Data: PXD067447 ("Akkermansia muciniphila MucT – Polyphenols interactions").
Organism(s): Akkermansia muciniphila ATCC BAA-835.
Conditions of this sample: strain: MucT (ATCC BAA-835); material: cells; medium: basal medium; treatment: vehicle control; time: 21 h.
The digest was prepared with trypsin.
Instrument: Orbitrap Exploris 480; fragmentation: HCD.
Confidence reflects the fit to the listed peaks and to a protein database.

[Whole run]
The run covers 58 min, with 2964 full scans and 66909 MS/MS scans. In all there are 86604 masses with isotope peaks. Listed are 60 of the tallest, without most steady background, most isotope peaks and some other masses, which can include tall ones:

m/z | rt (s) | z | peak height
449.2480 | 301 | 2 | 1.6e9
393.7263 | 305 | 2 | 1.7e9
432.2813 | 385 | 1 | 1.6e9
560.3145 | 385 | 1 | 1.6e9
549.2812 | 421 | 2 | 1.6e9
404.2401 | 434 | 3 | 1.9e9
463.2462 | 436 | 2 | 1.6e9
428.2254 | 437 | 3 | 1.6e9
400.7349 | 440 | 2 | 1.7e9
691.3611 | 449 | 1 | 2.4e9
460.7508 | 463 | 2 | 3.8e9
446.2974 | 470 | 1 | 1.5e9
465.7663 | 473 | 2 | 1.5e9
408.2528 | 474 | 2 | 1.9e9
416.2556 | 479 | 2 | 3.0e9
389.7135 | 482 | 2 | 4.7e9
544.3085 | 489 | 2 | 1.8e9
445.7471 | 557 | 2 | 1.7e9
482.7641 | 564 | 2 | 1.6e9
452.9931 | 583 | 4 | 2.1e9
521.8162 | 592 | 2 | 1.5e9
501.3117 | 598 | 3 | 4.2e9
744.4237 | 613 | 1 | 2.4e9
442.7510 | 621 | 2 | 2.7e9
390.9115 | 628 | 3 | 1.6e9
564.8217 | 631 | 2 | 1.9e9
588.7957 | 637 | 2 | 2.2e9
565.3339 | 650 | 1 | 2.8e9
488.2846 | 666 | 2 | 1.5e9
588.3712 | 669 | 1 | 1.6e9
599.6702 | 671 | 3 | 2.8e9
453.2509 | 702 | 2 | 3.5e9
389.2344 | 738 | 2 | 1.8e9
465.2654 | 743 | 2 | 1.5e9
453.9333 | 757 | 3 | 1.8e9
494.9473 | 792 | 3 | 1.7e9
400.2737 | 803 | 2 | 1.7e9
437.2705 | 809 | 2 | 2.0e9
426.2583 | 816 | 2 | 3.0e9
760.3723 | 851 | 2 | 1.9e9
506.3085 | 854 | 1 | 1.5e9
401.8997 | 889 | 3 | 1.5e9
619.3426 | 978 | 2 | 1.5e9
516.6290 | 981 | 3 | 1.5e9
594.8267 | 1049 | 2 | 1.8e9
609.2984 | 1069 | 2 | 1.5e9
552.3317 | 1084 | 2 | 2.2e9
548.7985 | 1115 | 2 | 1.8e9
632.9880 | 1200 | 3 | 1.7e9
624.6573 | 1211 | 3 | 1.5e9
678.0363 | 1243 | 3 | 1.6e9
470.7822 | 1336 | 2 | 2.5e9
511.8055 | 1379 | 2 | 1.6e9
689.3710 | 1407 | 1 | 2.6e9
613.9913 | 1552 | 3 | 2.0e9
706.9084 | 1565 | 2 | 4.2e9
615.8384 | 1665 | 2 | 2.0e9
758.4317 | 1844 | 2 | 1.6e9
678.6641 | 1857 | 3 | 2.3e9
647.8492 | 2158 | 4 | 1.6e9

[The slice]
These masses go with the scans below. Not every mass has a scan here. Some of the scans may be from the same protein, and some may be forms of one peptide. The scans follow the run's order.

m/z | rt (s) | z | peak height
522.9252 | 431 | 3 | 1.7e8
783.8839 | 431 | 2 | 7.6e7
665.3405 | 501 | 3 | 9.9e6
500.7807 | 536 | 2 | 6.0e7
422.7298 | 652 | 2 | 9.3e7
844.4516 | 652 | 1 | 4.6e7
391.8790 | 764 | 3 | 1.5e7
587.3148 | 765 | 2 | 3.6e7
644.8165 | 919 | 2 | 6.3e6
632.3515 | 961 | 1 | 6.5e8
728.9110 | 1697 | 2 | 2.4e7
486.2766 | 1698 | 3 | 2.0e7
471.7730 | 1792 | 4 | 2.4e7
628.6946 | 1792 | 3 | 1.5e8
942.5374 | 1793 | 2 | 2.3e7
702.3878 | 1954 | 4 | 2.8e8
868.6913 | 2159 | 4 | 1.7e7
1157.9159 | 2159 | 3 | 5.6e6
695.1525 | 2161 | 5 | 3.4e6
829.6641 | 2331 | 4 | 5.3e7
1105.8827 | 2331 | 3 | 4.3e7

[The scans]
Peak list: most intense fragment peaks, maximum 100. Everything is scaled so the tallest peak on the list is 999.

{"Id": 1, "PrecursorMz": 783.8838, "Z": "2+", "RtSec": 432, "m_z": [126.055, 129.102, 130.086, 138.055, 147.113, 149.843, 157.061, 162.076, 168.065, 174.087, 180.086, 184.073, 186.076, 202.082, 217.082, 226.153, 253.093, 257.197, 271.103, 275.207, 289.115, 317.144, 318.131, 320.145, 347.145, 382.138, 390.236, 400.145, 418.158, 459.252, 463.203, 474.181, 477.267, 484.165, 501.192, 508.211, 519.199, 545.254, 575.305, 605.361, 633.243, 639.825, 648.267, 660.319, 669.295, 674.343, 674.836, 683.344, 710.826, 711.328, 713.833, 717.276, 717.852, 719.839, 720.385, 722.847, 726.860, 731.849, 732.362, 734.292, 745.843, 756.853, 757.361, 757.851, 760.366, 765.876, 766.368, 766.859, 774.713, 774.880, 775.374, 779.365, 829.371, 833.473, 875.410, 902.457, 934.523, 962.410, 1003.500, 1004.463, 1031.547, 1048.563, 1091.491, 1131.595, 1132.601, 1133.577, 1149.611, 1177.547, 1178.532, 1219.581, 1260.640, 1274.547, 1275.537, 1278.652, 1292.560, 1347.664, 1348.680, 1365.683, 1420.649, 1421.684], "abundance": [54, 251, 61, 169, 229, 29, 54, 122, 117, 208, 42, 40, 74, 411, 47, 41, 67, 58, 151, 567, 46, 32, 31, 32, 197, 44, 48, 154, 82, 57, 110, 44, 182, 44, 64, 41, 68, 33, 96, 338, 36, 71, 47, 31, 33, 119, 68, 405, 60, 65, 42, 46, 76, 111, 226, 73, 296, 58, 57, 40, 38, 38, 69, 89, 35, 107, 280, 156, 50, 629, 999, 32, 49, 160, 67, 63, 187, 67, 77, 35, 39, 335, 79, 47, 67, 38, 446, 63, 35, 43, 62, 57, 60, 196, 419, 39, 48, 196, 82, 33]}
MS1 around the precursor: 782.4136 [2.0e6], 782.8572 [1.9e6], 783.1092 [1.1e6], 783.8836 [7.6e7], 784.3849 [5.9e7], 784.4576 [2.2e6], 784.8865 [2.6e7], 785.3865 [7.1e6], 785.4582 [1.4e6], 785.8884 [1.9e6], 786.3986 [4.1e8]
Labelled peaks:
- 147.113: y1
- 275.207: y2
- 390.236: y3
- 477.267: y4
- 605.361: y5
- 720.385: y6
- 833.473: y7
- 934.523: y8
- 1048.563: y9
- 1149.611: y10
- 575.305: y10++
- 1278.652: y11
- 639.825: y11++
- 1365.683: y12
- 683.344: y12++
- 726.860: y13++
- 202.082: b2
- 289.115: b3
- 418.158: b4
- 519.199: b5
- 633.243: b6
- 734.292: b7
- 962.410: b9
- 1177.547: b11
- 1292.560: b12
- 1420.649: b13
- 710.826: b13++
- 129.102: y1-H2O
- 130.086: y1-NH3
- 257.197: y2-H2O
- 459.252: y4-H2O
- 1031.547: y9-NH3
- 1131.595: y10-H2O
- 1132.601: y10-NH3
- 1260.640: y11-H2O
- 1347.664: y12-H2O
- 1348.680: y12-NH3
- 674.343: y12-H2O++
- 674.836: y12-NH3++
- 717.852: y13-H2O++
- 184.073: b2-H2O
- 271.103: b3-H2O
- 400.145: b4-H2O
- 501.192: b5-H2O
- 717.276: b7-NH3
- 829.371: b8-H2O
- 1274.547: b12-H2O
- 1275.537: b12-NH3
- 174.087: a2
- 774.880: precursor-H2O++
- 775.374: precursor-NH3++
- 217.082: int(SE)
- 317.144: int(TNT)
- 318.131: int(SET)
- 711.328: b13++ 13C
Hits:
1. NSSETNTLDKSDKK	firm, 99%
From: Tetratricopeptide repeat protein (Amuc_1443, B2UKZ2)

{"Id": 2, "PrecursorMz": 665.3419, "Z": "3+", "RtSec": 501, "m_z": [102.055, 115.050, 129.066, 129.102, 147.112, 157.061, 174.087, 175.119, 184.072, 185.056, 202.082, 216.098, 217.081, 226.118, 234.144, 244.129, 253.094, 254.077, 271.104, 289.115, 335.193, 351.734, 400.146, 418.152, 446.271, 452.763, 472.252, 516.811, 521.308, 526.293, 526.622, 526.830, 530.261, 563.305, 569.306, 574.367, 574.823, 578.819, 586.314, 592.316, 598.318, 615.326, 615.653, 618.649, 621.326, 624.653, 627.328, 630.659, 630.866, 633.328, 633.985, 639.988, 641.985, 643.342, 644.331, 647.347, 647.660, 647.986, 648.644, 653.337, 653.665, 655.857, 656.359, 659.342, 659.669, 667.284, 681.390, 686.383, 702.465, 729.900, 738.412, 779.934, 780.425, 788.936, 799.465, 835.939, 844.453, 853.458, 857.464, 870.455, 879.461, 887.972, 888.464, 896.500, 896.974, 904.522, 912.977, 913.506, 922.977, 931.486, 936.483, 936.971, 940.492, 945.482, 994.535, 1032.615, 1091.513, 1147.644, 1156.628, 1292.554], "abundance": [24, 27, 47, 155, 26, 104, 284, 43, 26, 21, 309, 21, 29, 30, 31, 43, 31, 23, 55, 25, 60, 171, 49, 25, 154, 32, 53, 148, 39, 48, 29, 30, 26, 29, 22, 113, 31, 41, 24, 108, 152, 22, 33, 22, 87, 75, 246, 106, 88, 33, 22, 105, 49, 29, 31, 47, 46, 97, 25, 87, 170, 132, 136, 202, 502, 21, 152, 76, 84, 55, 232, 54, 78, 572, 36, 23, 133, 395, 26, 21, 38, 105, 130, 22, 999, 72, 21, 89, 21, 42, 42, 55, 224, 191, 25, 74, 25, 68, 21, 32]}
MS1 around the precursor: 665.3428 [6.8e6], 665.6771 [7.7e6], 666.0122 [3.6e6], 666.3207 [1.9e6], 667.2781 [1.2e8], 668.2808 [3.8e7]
Compared with scan 1, this peptide measures about 427.25 Da heavier. The peaks in common include that scan's b2, b3, b4 and b12. Shifted by that mass: scan 1's y1 to 574.367 (y5 here), y2 to 702.465 (y6 here), y4 to 904.522 (y8 here), y5 to 1032.615 (y9 here), y6 to 1147.644 (y10 here).
Labelled peaks:
- 175.119: y1
- 446.271: y4
- 574.367: y5
- 702.465: y6
- 351.734: y6++
- 904.522: y8
- 452.763: y8++
- 1032.615: y9
- 516.811: y9++
- 1147.644: y10
- 630.866: y11++
- 681.390: y12++
- 738.412: y13++
- 788.936: y14++
- 853.458: y15++
- 569.306: y15+++
- 896.974: y16++
- 598.318: y16+++
- 940.492: y17++
- 627.328: y17+++
- 202.082: b2
- 289.115: b3
- 418.152: b4
- 1292.554: b12
- 729.900: y13-NH3++
- 779.934: y14-H2O++
- 780.425: y14-NH3++
- 844.453: y15-H2O++
- 887.972: y16-H2O++
- 888.464: y16-NH3++
- 931.486: y17-H2O++
- 184.072: b2-H2O
- 185.056: b2-NH3
- 271.104: b3-H2O
- 400.146: b4-H2O
- 174.087: a2
- 659.342: precursor-H2O+++
- 659.669: precursor-NH3+++
- 216.098: int(TN)
- 217.081: int(SE)
- 244.129: int(DK)
- 102.055: immonium E
Hits:
1. NSSETNTLDKSDKKGLTR	firm, 99%
From: Tetratricopeptide repeat protein (Amuc_1443, B2UKZ2)
Probable second peptide in the scan: ATDKNITIHTSK (2+, m/z 664.86): y1 147.112, y2 234.144, y3 335.193, y4 472.252, b6 643.342, y6 686.383, y7 799.465, y8 913.506, b9 994.535, y10 1156.628

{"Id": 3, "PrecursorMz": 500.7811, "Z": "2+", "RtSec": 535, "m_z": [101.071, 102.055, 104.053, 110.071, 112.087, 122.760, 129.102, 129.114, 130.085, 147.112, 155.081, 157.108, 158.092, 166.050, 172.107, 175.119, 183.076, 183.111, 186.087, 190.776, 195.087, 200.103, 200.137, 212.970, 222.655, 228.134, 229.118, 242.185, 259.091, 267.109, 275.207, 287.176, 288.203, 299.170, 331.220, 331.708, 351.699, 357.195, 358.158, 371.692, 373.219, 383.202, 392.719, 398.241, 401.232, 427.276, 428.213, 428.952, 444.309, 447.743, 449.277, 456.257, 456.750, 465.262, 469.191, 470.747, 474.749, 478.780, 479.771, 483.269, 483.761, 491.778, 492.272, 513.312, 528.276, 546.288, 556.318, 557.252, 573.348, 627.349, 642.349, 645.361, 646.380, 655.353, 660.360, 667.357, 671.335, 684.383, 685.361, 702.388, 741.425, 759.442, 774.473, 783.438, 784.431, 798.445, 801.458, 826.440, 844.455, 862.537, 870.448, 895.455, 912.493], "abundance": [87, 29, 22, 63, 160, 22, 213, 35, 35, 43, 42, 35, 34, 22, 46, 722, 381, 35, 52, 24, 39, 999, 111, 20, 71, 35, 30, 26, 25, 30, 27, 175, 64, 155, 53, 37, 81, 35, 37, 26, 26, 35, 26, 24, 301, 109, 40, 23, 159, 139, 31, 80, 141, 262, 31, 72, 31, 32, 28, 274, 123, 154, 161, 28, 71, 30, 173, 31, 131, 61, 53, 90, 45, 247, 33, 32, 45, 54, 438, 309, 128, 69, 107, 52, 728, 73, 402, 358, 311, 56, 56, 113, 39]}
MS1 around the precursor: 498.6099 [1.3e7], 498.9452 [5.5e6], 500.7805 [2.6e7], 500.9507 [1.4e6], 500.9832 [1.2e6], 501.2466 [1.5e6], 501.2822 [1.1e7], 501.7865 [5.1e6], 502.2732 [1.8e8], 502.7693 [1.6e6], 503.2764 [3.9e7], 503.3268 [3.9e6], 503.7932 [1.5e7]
Labelled peaks:
- 175.119: y1
- 331.220: y2
- 444.309: y3
- 573.348: y4
- 287.176: y4++
- 702.388: y5
- 351.699: y5++
- 801.458: y6
- 401.232: y6++
- 465.262: y7++
- 200.103: b2
- 299.170: b3
- 428.213: b4
- 557.252: b5
- 826.440: b7
- 157.108: y1-H2O
- 158.092: y1-NH3
- 427.276: y3-NH3
- 556.318: y4-NH3
- 684.383: y5-H2O
- 685.361: y5-NH3
- 783.438: y6-H2O
- 784.431: y6-NH3
- 392.719: y6-NH3++
- 912.493: y7-NH3
- 456.257: y7-H2O++
- 456.750: y7-NH3++
- 183.076: b2-NH3
- 172.107: a2
- 798.445: a7
- 491.778: precursor-H2O++
- 492.272: precursor-NH3++
- 200.137: int(QV-CO)
- 228.134: int(QV)
- 229.118: int(VE)
- 259.091: int(EE)
- 358.158: int(VEE)
- 528.276: int(EEIR)
- 101.071: immonium Q
- 102.055: immonium E
- 112.087: immonium R-NH3
- 129.114: immonium R
Hits:
1. AQVEEIRR	firm, 99%
From: Tetratricopeptide repeat protein (Amuc_1443, B2UKZ2)

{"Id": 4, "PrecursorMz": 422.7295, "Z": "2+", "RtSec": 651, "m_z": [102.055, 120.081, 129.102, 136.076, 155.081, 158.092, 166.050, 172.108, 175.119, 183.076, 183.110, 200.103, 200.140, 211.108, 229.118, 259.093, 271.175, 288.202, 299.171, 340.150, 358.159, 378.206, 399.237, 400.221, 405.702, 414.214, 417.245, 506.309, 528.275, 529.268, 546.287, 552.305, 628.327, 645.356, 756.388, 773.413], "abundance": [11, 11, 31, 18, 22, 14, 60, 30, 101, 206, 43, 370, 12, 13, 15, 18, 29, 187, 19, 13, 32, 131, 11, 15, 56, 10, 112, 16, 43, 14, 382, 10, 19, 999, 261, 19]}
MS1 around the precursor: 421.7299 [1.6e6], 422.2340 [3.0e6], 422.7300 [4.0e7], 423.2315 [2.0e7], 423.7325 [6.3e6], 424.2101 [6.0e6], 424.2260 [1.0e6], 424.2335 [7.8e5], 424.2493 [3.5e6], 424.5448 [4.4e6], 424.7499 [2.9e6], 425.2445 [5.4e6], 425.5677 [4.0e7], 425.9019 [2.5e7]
Relative to scan 3, this peptide measures about 156.10 Da lighter. The peaks in common include that scan's b2, b3 and y1. Moved by the same mass: that scan's y3 to 288.202 (y2 here), y4 to 417.245 (y3 here), y5 to 546.287 (y4 here), y6 to 645.356 (y5 here).
Labelled peaks:
- 175.119: y1
- 288.202: y2
- 417.245: y3
- 546.287: y4
- 645.356: y5
- 773.413: y6
- 200.103: b2
- 299.171: b3
- 158.092: y1-NH3
- 399.237: y3-H2O
- 400.221: y3-NH3
- 528.275: y4-H2O
- 628.327: y5-NH3
- 756.388: y6-NH3
- 378.206: y6-H2O++
- 183.076: b2-NH3
- 172.108: a2
- 271.175: a3
- 414.214: precursor-NH3++
- 211.108: int(VE-H2O)
- 229.118: int(VE)
- 259.093: int(EE)
- 340.150: int(VEE-H2O)
- 358.159: int(VEE)
- 102.055: immonium E
Hits:
1. AQVEEIR	firm, 99%
From: Tetratricopeptide repeat protein (Amuc_1443, B2UKZ2)

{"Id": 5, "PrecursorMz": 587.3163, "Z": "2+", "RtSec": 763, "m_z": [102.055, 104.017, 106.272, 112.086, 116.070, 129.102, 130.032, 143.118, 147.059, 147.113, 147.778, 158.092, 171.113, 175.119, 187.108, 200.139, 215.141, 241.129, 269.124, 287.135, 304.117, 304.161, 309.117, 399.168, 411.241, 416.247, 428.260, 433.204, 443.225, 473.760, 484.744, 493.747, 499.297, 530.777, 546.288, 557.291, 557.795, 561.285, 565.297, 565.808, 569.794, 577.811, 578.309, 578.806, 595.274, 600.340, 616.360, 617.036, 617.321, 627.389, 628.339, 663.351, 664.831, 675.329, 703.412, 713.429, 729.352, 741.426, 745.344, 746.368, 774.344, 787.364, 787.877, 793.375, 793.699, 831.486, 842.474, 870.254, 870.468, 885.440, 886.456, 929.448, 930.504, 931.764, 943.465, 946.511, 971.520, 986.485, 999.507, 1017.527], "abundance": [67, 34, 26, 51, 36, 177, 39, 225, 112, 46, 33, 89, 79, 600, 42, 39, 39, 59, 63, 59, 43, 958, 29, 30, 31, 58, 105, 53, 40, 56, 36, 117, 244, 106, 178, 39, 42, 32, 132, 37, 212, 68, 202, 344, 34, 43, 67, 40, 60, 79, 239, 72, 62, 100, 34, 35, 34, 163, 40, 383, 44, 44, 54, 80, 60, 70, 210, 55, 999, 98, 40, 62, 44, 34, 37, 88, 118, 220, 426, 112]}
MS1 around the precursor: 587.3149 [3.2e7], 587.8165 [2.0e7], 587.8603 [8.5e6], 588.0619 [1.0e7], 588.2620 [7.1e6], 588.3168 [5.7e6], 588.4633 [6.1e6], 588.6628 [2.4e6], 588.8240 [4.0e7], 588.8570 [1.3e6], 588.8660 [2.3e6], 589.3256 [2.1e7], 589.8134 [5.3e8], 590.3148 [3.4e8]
Labelled peaks:
- 175.119: y1
- 304.161: y2
- 433.204: y3
- 546.288: y4
- 675.329: y5
- 746.368: y6
- 171.113: b2
- 428.260: b4
- 499.297: b5
- 628.339: b6
- 741.426: b7
- 870.468: b8
- 999.507: b9
- 158.092: y1-NH3
- 287.135: y2-NH3
- 885.440: y7-NH3
- 443.225: y7-NH3++
- 986.485: y8-NH3
- 493.747: y8-NH3++
- 143.118: a2
- 713.429: a7
- 842.474: a8
- 971.520: a9
- 578.309: precursor-H2O++
- 578.806: precursor-NH3++
- 215.141: int(LT)
- 102.055: immonium E
- 112.086: immonium R-NH3
Hits:
1. GLTRAELEER	firm, 99%
From: Tetratricopeptide repeat protein (Amuc_1443, B2UKZ2)

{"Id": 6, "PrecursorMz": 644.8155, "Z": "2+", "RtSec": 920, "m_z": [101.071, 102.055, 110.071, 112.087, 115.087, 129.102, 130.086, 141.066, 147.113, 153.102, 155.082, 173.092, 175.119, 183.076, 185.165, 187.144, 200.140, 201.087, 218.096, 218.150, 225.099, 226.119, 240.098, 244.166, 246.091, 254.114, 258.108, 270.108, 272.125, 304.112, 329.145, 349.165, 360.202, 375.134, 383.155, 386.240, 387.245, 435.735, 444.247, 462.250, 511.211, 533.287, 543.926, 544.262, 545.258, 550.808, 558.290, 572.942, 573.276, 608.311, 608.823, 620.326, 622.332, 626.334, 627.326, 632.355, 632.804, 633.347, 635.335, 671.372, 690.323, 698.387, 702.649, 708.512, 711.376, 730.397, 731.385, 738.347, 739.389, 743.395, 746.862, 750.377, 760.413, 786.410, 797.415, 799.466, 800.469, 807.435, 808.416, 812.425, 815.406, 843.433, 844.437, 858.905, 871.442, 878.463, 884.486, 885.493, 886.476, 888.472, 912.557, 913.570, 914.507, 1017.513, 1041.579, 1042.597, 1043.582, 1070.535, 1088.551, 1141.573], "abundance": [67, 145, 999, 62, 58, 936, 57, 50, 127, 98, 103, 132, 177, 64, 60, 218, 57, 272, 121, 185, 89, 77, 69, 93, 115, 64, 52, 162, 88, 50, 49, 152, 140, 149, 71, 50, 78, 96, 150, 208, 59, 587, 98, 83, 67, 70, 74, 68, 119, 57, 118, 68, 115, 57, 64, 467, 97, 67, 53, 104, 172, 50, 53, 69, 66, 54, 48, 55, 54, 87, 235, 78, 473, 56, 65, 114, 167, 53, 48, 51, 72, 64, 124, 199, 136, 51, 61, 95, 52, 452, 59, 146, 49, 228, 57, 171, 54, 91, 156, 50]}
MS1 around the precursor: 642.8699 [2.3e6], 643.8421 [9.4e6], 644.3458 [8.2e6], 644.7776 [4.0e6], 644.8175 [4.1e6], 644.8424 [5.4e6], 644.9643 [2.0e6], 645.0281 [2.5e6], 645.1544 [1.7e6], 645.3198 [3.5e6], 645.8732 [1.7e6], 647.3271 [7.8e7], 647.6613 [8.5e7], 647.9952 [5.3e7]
Labelled peaks:
- 175.119: y1
- 349.165: y2
- 462.250: y3
- 533.287: y4
- 632.355: y5
- 760.413: y6
- 888.472: y7
- 1017.513: y8
- 1088.551: y9
- 201.087: b2
- 272.125: b3
- 871.442: y7-NH3
- 1070.535: y9-H2O
- 1141.573: y10-H2O
- 183.076: b2-H2O
- 254.114: b3-H2O
- 383.155: b4-H2O
- 511.211: b5-H2O
- 738.347: b7-H2O
- 102.055: a1
- 173.092: a2
- 329.145: int(AEQ)
- 101.071: immonium Q
- 112.087: immonium R-NH3
Hits:
1. EAAEQQVALC(pam)R	good, 90%
From: Tetratricopeptide repeat protein (Amuc_1443, B2UKZ2)

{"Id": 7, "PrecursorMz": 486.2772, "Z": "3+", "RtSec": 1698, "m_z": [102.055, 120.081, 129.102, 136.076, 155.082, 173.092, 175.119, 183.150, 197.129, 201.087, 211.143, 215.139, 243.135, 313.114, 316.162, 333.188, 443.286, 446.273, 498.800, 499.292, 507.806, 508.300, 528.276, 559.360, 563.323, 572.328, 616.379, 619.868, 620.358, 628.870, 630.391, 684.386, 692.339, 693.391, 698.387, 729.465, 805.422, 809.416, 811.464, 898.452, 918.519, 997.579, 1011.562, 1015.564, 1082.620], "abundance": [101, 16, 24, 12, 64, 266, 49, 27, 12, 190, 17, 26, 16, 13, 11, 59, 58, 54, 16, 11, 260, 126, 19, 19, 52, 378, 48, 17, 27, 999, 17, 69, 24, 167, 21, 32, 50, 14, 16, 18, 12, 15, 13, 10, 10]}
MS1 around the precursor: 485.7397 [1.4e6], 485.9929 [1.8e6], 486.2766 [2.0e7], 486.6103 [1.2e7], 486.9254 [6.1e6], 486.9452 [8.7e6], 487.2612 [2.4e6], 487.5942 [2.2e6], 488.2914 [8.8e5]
Labelled peaks:
- 175.119: y1
- 333.188: y3
- 446.273: y4
- 559.360: y5
- 616.379: y6
- 729.465: y7
- 443.286: y8++
- 507.806: y9++
- 572.328: y10++
- 628.870: y11++
- 693.391: y12++
- 201.087: b2
- 316.162: y3-NH3
- 997.579: y9-NH3
- 498.800: y9-H2O++
- 499.292: y9-NH3++
- 563.323: y10-H2O++
- 619.868: y11-H2O++
- 620.358: y11-NH3++
- 684.386: y12-H2O++
- 173.092: a2
- 215.139: int(EL-CO)
- 243.135: int(EL)
- 528.276: int(LEER)
- 102.055: immonium E
Hits:
1. AELEERLGLLSAR	firm, 99%
From: Tetratricopeptide repeat protein (Amuc_1443, B2UKZ2)

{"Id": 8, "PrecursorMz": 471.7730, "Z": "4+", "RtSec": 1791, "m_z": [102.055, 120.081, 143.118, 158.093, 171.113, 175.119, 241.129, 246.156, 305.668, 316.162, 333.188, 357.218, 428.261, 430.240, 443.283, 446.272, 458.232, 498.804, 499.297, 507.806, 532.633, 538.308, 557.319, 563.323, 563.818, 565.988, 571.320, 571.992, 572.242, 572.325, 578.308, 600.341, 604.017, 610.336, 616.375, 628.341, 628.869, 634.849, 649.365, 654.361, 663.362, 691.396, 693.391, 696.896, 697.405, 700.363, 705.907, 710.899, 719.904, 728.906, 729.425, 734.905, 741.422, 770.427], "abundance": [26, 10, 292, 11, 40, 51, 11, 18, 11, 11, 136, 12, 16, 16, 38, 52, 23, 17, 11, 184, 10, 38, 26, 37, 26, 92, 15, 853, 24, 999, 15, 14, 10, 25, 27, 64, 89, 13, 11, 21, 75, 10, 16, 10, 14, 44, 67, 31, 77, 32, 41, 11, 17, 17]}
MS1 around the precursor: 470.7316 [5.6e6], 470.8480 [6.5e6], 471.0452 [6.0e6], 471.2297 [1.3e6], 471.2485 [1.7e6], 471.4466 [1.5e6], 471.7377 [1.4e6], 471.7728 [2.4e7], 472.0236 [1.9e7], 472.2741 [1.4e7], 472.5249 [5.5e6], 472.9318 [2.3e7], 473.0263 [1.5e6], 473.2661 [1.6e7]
Against scan 7, this peptide measures about 427.25 Da heavier. Recurring here: that scan's y3, y4, y6, y8++, y9++, y10++, y11++ and y12++. Shifted by that mass: that scan's b2 to 628.341 (b6 here).
Labelled peaks:
- 175.119: y1
- 246.156: y2
- 333.188: y3
- 446.272: y4
- 616.375: y6
- 443.283: y8++
- 507.806: y9++
- 572.325: y10++
- 628.869: y11++
- 693.391: y12++
- 728.906: y13++
- 538.308: y14+++
- 571.992: y15+++
- 171.113: b2
- 428.261: b4
- 499.297: b5
- 628.341: b6
- 741.422: b7
- 578.308: b10++
- 634.849: b11++
- 663.362: b12++
- 719.904: b13++
- 158.093: y1-NH3
- 316.162: y3-NH3
- 498.804: y9-H2O++
- 563.323: y10-H2O++
- 563.818: y10-NH3++
- 610.336: b6-H2O
- 305.668: b6-H2O++
- 654.361: b12-H2O++
- 710.899: b13-H2O++
- 143.118: a2
- 600.341: a6
- 458.232: int(TRAE)
- 102.055: immonium E
Hits:
1. GLTRAELEERLGLLSAR	firm, 99%
From: Tetratricopeptide repeat protein (Amuc_1443, B2UKZ2)

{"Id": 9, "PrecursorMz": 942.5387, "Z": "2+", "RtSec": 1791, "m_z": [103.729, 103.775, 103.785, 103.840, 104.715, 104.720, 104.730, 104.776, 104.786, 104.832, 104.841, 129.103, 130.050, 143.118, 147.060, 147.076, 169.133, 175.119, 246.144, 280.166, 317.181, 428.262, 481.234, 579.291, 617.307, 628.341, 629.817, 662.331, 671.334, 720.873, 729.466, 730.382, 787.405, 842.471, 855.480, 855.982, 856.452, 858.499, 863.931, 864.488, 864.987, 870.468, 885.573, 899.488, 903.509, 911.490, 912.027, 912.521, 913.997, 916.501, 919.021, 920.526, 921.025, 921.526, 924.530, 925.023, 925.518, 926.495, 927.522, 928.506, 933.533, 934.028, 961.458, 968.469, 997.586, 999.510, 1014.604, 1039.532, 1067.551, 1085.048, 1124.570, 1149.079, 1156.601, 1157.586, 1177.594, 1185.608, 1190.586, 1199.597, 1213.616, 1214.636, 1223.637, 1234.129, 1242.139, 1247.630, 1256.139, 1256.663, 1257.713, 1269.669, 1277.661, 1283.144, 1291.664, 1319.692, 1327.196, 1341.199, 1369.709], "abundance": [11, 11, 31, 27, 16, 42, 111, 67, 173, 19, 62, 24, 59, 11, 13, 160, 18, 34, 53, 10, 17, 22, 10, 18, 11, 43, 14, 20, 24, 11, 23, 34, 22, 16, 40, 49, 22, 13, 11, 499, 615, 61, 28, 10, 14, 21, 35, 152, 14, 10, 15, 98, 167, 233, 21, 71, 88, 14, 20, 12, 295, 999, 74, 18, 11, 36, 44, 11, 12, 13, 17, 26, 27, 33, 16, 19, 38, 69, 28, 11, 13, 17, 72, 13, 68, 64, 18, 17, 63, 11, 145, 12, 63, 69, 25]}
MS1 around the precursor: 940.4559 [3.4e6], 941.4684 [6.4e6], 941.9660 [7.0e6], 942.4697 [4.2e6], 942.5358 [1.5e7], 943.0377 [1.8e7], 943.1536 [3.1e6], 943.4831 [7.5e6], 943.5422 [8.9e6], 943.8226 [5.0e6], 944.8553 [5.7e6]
Same neutral mass as scan 8, at another charge and at about the same time. The peaks in common include scan 8's b4, b6 and y1.
Labelled peaks:
- 175.119: y1
- 729.466: y7
- 1014.604: y9
- 428.262: b4
- 628.341: b6
- 870.468: b8
- 999.510: b9
- 855.480: b16++
- 997.586: y9-NH3
- 143.118: a2
- 842.471: a8
- 933.533: precursor-H2O++
- 934.028: precursor-NH3++
- 855.982: b16++ 13C
Hits:
1. GLTRAELEERLGLLSAR	good, 90%
From: Tetratricopeptide repeat protein (Amuc_1443, B2UKZ2)

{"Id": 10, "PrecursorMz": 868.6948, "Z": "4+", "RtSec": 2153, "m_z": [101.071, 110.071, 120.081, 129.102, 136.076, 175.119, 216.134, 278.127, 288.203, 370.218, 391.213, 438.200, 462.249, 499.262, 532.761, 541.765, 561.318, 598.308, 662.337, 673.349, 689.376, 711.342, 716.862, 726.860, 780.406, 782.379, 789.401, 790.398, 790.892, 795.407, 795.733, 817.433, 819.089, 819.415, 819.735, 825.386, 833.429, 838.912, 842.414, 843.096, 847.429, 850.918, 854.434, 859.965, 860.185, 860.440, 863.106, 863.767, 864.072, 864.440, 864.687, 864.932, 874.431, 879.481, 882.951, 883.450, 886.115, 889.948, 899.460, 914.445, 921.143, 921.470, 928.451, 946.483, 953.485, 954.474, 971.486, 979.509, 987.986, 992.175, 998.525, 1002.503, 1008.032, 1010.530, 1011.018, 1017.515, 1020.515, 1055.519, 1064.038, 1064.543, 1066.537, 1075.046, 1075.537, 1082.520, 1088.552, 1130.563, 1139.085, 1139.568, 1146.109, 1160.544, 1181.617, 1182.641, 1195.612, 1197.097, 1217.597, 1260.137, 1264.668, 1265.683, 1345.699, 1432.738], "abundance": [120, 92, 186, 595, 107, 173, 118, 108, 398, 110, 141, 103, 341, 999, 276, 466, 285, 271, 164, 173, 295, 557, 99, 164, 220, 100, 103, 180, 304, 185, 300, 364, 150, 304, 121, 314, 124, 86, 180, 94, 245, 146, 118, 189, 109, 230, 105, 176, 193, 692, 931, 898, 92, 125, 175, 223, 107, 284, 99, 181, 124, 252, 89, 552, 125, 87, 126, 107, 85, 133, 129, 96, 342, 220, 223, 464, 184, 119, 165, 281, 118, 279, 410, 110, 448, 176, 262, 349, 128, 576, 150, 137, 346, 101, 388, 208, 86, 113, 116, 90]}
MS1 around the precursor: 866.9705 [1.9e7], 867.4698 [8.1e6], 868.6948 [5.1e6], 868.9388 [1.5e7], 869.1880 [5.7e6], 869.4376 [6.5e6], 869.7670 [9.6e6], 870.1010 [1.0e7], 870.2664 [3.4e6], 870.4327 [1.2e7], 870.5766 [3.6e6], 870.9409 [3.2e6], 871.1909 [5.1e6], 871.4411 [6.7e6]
Labelled peaks:
- 175.119: y1
- 278.127: y2
- 391.213: y3
- 462.249: y4
- 561.318: y5
- 689.376: y6
- 817.433: y7
- 946.483: y8
- 1017.515: y9
- 1088.552: y10
- 1217.597: y11
- 1345.699: y12
- 673.349: y12++
- 1432.738: y13
- 716.862: y13++
- 790.398: y14++
- 854.434: y15++
- 889.948: y16++
- 1010.530: y18++
- 1075.046: y19++
- 1139.085: y20++
- 1260.137: y22++
- 921.143: y24+++
- 370.218: b4
- 499.262: b5
- 711.342: b7
- 825.386: b8
- 953.485: b9
- 1082.520: b10
- 541.765: b10++
- 1195.612: b11
- 598.308: b11++
- 662.337: b12++
- 726.860: b13++
- 790.892: b14++
- 847.429: b15++
- 882.951: b16++
- 1020.515: b18++
- 1064.038: b19++
- 795.407: b21+++
- 819.089: b22+++
- 928.451: b25+++
- 1066.537: y19-NH3++
- 1130.563: y20-NH3++
- 532.761: b10-H2O++
- 782.379: b14-NH3++
- 838.912: b15-NH3++
- 874.431: b16-NH3++
- 1055.519: b19-NH3++
- 864.440: precursor-NH3++++
- 216.134: int(SK)
- 101.071: immonium Q
- 120.081: immonium F
- 864.687: precursor-NH3++++ 13C
- 864.932: precursor-NH3++++ 13C2
- 883.450: b16++ 13C
- 921.470: y24+++ 13C
- 1064.543: b19++ 13C
Hits:
1. RAAAEPDNKELQEQLAQFSKEAAEQQVALCR	good, 90%
From: Tetratricopeptide repeat protein (Amuc_1443, B2UKZ2)

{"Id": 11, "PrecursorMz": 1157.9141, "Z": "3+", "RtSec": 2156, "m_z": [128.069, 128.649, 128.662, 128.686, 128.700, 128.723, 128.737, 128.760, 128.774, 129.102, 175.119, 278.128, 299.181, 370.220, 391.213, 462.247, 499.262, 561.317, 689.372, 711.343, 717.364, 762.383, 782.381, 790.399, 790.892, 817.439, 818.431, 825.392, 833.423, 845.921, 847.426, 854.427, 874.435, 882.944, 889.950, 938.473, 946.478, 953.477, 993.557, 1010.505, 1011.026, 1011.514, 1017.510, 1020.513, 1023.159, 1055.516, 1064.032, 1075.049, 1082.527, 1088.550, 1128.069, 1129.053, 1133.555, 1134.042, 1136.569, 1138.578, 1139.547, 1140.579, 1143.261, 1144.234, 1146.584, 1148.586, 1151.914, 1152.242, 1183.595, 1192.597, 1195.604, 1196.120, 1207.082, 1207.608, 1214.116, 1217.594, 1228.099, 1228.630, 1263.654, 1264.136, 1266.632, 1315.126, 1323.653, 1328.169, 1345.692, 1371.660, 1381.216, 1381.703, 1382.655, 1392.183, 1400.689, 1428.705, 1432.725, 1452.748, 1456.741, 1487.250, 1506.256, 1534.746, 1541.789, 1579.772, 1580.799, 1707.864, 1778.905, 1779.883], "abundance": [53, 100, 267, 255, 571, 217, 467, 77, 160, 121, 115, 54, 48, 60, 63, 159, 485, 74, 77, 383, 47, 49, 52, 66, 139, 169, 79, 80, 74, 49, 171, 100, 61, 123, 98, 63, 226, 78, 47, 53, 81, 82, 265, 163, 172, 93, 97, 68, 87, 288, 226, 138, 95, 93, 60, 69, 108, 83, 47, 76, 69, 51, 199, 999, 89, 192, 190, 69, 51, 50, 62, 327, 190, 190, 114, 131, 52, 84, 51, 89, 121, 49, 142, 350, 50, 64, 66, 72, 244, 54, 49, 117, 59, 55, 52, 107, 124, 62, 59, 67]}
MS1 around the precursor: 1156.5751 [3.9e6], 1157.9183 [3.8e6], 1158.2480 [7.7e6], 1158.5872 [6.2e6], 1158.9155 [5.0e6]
Same neutral mass as scan 10, in a different charge state and at about the same time. The peaks in common include that scan's y10, y11, y12, y13, y14++, y15++, y16++ and y19++.
Labelled peaks:
- 175.119: y1
- 278.128: y2
- 391.213: y3
- 462.247: y4
- 561.317: y5
- 689.372: y6
- 817.439: y7
- 946.478: y8
- 1017.510: y9
- 1088.550: y10
- 1217.594: y11
- 1345.692: y12
- 1432.725: y13
- 1579.772: y14
- 790.399: y14++
- 1707.864: y15
- 854.427: y15++
- 1778.905: y16
- 889.950: y16++
- 1010.505: y18++
- 1075.049: y19++
- 1381.216: y24++
- 1487.250: y26++
- 299.181: b3
- 370.220: b4
- 499.262: b5
- 711.343: b7
- 825.392: b8
- 953.477: b9
- 1082.527: b10
- 1195.604: b11
- 1323.653: b12
- 790.892: b14++
- 847.426: b15++
- 882.944: b16++
- 1020.513: b18++
- 1064.032: b19++
- 1128.069: b20++
- 1192.597: b21++
- 1228.099: b22++
- 1263.654: b23++
- 1328.169: b24++
- 1392.183: b25++
- 845.921: y15-NH3++
- 782.381: b14-NH3++
- 874.435: b16-NH3++
- 938.473: b17-NH3++
- 1011.514: b18-H2O++
- 1055.516: b19-NH3++
- 1183.595: b21-H2O++
- 1151.914: precursor-H2O+++
- 1152.242: precursor-NH3+++
Hits:
1. RAAAEPDNKELQEQLAQFSKEAAEQQVALCR	firm, 99%
From: Tetratricopeptide repeat protein (Amuc_1443, B2UKZ2)

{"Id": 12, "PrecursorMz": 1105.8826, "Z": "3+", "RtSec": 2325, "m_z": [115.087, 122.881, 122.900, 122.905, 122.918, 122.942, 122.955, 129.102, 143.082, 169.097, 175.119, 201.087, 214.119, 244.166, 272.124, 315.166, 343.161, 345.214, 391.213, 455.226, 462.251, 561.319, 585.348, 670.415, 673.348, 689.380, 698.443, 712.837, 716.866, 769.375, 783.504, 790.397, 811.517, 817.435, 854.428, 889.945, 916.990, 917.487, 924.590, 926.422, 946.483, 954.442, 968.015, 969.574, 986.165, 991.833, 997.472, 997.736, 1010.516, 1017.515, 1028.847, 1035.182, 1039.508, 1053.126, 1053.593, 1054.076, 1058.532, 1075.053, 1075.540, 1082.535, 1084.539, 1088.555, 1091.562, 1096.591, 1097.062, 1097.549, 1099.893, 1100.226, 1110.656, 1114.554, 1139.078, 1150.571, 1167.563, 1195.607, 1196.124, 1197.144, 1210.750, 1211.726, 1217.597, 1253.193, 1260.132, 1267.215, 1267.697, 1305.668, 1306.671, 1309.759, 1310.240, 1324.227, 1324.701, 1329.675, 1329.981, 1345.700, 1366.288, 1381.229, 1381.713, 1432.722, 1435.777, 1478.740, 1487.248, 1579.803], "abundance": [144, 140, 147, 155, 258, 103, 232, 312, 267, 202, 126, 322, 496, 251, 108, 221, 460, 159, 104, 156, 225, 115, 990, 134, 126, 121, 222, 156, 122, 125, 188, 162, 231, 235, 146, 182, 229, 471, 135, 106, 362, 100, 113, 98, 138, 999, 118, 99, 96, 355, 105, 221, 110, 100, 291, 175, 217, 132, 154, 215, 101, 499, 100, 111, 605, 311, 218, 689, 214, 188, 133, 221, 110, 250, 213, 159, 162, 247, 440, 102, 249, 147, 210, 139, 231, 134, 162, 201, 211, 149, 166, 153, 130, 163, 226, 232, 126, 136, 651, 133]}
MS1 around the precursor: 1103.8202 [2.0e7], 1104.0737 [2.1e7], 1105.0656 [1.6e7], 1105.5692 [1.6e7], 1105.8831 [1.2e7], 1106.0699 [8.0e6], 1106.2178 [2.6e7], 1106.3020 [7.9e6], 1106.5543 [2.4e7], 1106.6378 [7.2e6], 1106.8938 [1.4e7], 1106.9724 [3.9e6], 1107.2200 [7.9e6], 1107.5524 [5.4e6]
Relative to scan 11, the neutral mass is about 156.09 Da lighter. Recurring here: scan 11's y13, y14, y14++, y15++, y16++, y18++, y19++ and y26++. Moved by the same mass: that scan's b3 to 143.082 (b2 here), b4 to 214.119 (b3 here), b5 to 343.161 (b4 here), b10 to 926.422 (b9 here), b11 to 1039.508 (b10 here).
Labelled peaks:
- 175.119: y1
- 391.213: y3
- 462.251: y4
- 561.319: y5
- 689.380: y6
- 817.435: y7
- 946.483: y8
- 1017.515: y9
- 1088.555: y10
- 1217.597: y11
- 1345.700: y12
- 673.348: y12++
- 1432.722: y13
- 716.866: y13++
- 1579.803: y14
- 790.397: y14++
- 854.428: y15++
- 889.945: y16++
- 1010.516: y18++
- 1075.053: y19++
- 1139.078: y20++
- 1195.607: y21++
- 1260.132: y22++
- 1487.248: y26++
- 143.082: b2
- 214.119: b3
- 343.161: b4
- 926.422: b9
- 1039.508: b10
- 1167.563: b11
- 712.837: b13++
- 769.375: b14++
- 1114.554: b20++
- 1478.740: y26-NH3++
- 115.087: a2
- 315.166: a4
- 272.124: int(AAE)
- 455.226: int(PDNK)
Hits:
1. AAAEPDNKELQEQLAQFSKEAAEQQVALCR	firm, 99%
From: Tetratricopeptide repeat protein (Amuc_1443, B2UKZ2)

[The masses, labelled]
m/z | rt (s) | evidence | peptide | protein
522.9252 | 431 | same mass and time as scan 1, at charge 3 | NSSETNTLDKSDKK | Tetratricopeptide repeat protein (B2UKZ2)
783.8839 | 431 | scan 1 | NSSETNTLDKSDKK | Tetratricopeptide repeat protein (B2UKZ2)
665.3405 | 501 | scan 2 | NSSETNTLDKSDKKGLTR | Tetratricopeptide repeat protein (B2UKZ2)
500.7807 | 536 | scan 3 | AQVEEIRR | Tetratricopeptide repeat protein (B2UKZ2)
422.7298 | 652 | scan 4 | AQVEEIR | Tetratricopeptide repeat protein (B2UKZ2)
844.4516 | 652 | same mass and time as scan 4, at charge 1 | AQVEEIR | Tetratricopeptide repeat protein (B2UKZ2)
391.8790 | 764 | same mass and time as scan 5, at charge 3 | GLTRAELEER | Tetratricopeptide repeat protein (B2UKZ2)
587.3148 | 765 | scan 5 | GLTRAELEER | Tetratricopeptide repeat protein (B2UKZ2)
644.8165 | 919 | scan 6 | EAAEQQVALC(pam)R | Tetratricopeptide repeat protein (B2UKZ2)
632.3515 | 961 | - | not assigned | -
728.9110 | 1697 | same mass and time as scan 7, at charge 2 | AELEERLGLLSAR | Tetratricopeptide repeat protein (B2UKZ2)
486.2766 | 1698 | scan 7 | AELEERLGLLSAR | Tetratricopeptide repeat protein (B2UKZ2)
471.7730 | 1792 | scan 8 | GLTRAELEERLGLLSAR | Tetratricopeptide repeat protein (B2UKZ2)
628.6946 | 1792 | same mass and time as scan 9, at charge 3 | GLTRAELEERLGLLSAR | Tetratricopeptide repeat protein (B2UKZ2)
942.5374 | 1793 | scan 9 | GLTRAELEERLGLLSAR | Tetratricopeptide repeat protein (B2UKZ2)
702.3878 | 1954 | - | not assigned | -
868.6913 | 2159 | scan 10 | RAAAEPDNKELQEQLAQFSKEAAEQQVALCR | Tetratricopeptide repeat protein (B2UKZ2)
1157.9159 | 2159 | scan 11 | RAAAEPDNKELQEQLAQFSKEAAEQQVALCR | Tetratricopeptide repeat protein (B2UKZ2)
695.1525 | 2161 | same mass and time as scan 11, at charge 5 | RAAAEPDNKELQEQLAQFSKEAAEQQVALCR | Tetratricopeptide repeat protein (B2UKZ2)
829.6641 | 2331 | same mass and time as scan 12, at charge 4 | AAAEPDNKELQEQLAQFSKEAAEQQVALCR | Tetratricopeptide repeat protein (B2UKZ2)
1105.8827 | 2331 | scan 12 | AAAEPDNKELQEQLAQFSKEAAEQQVALCR | Tetratricopeptide repeat protein (B2UKZ2)

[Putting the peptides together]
- Scans 1, 2, 3, 4, 5, 6, 7, 8, 9, 10, 11 and 12: 10 peptides of Tetratricopeptide repeat protein (Amuc_1443, B2UKZ2). These scans cover residues 206-236 and 294-332 of its 460 residues.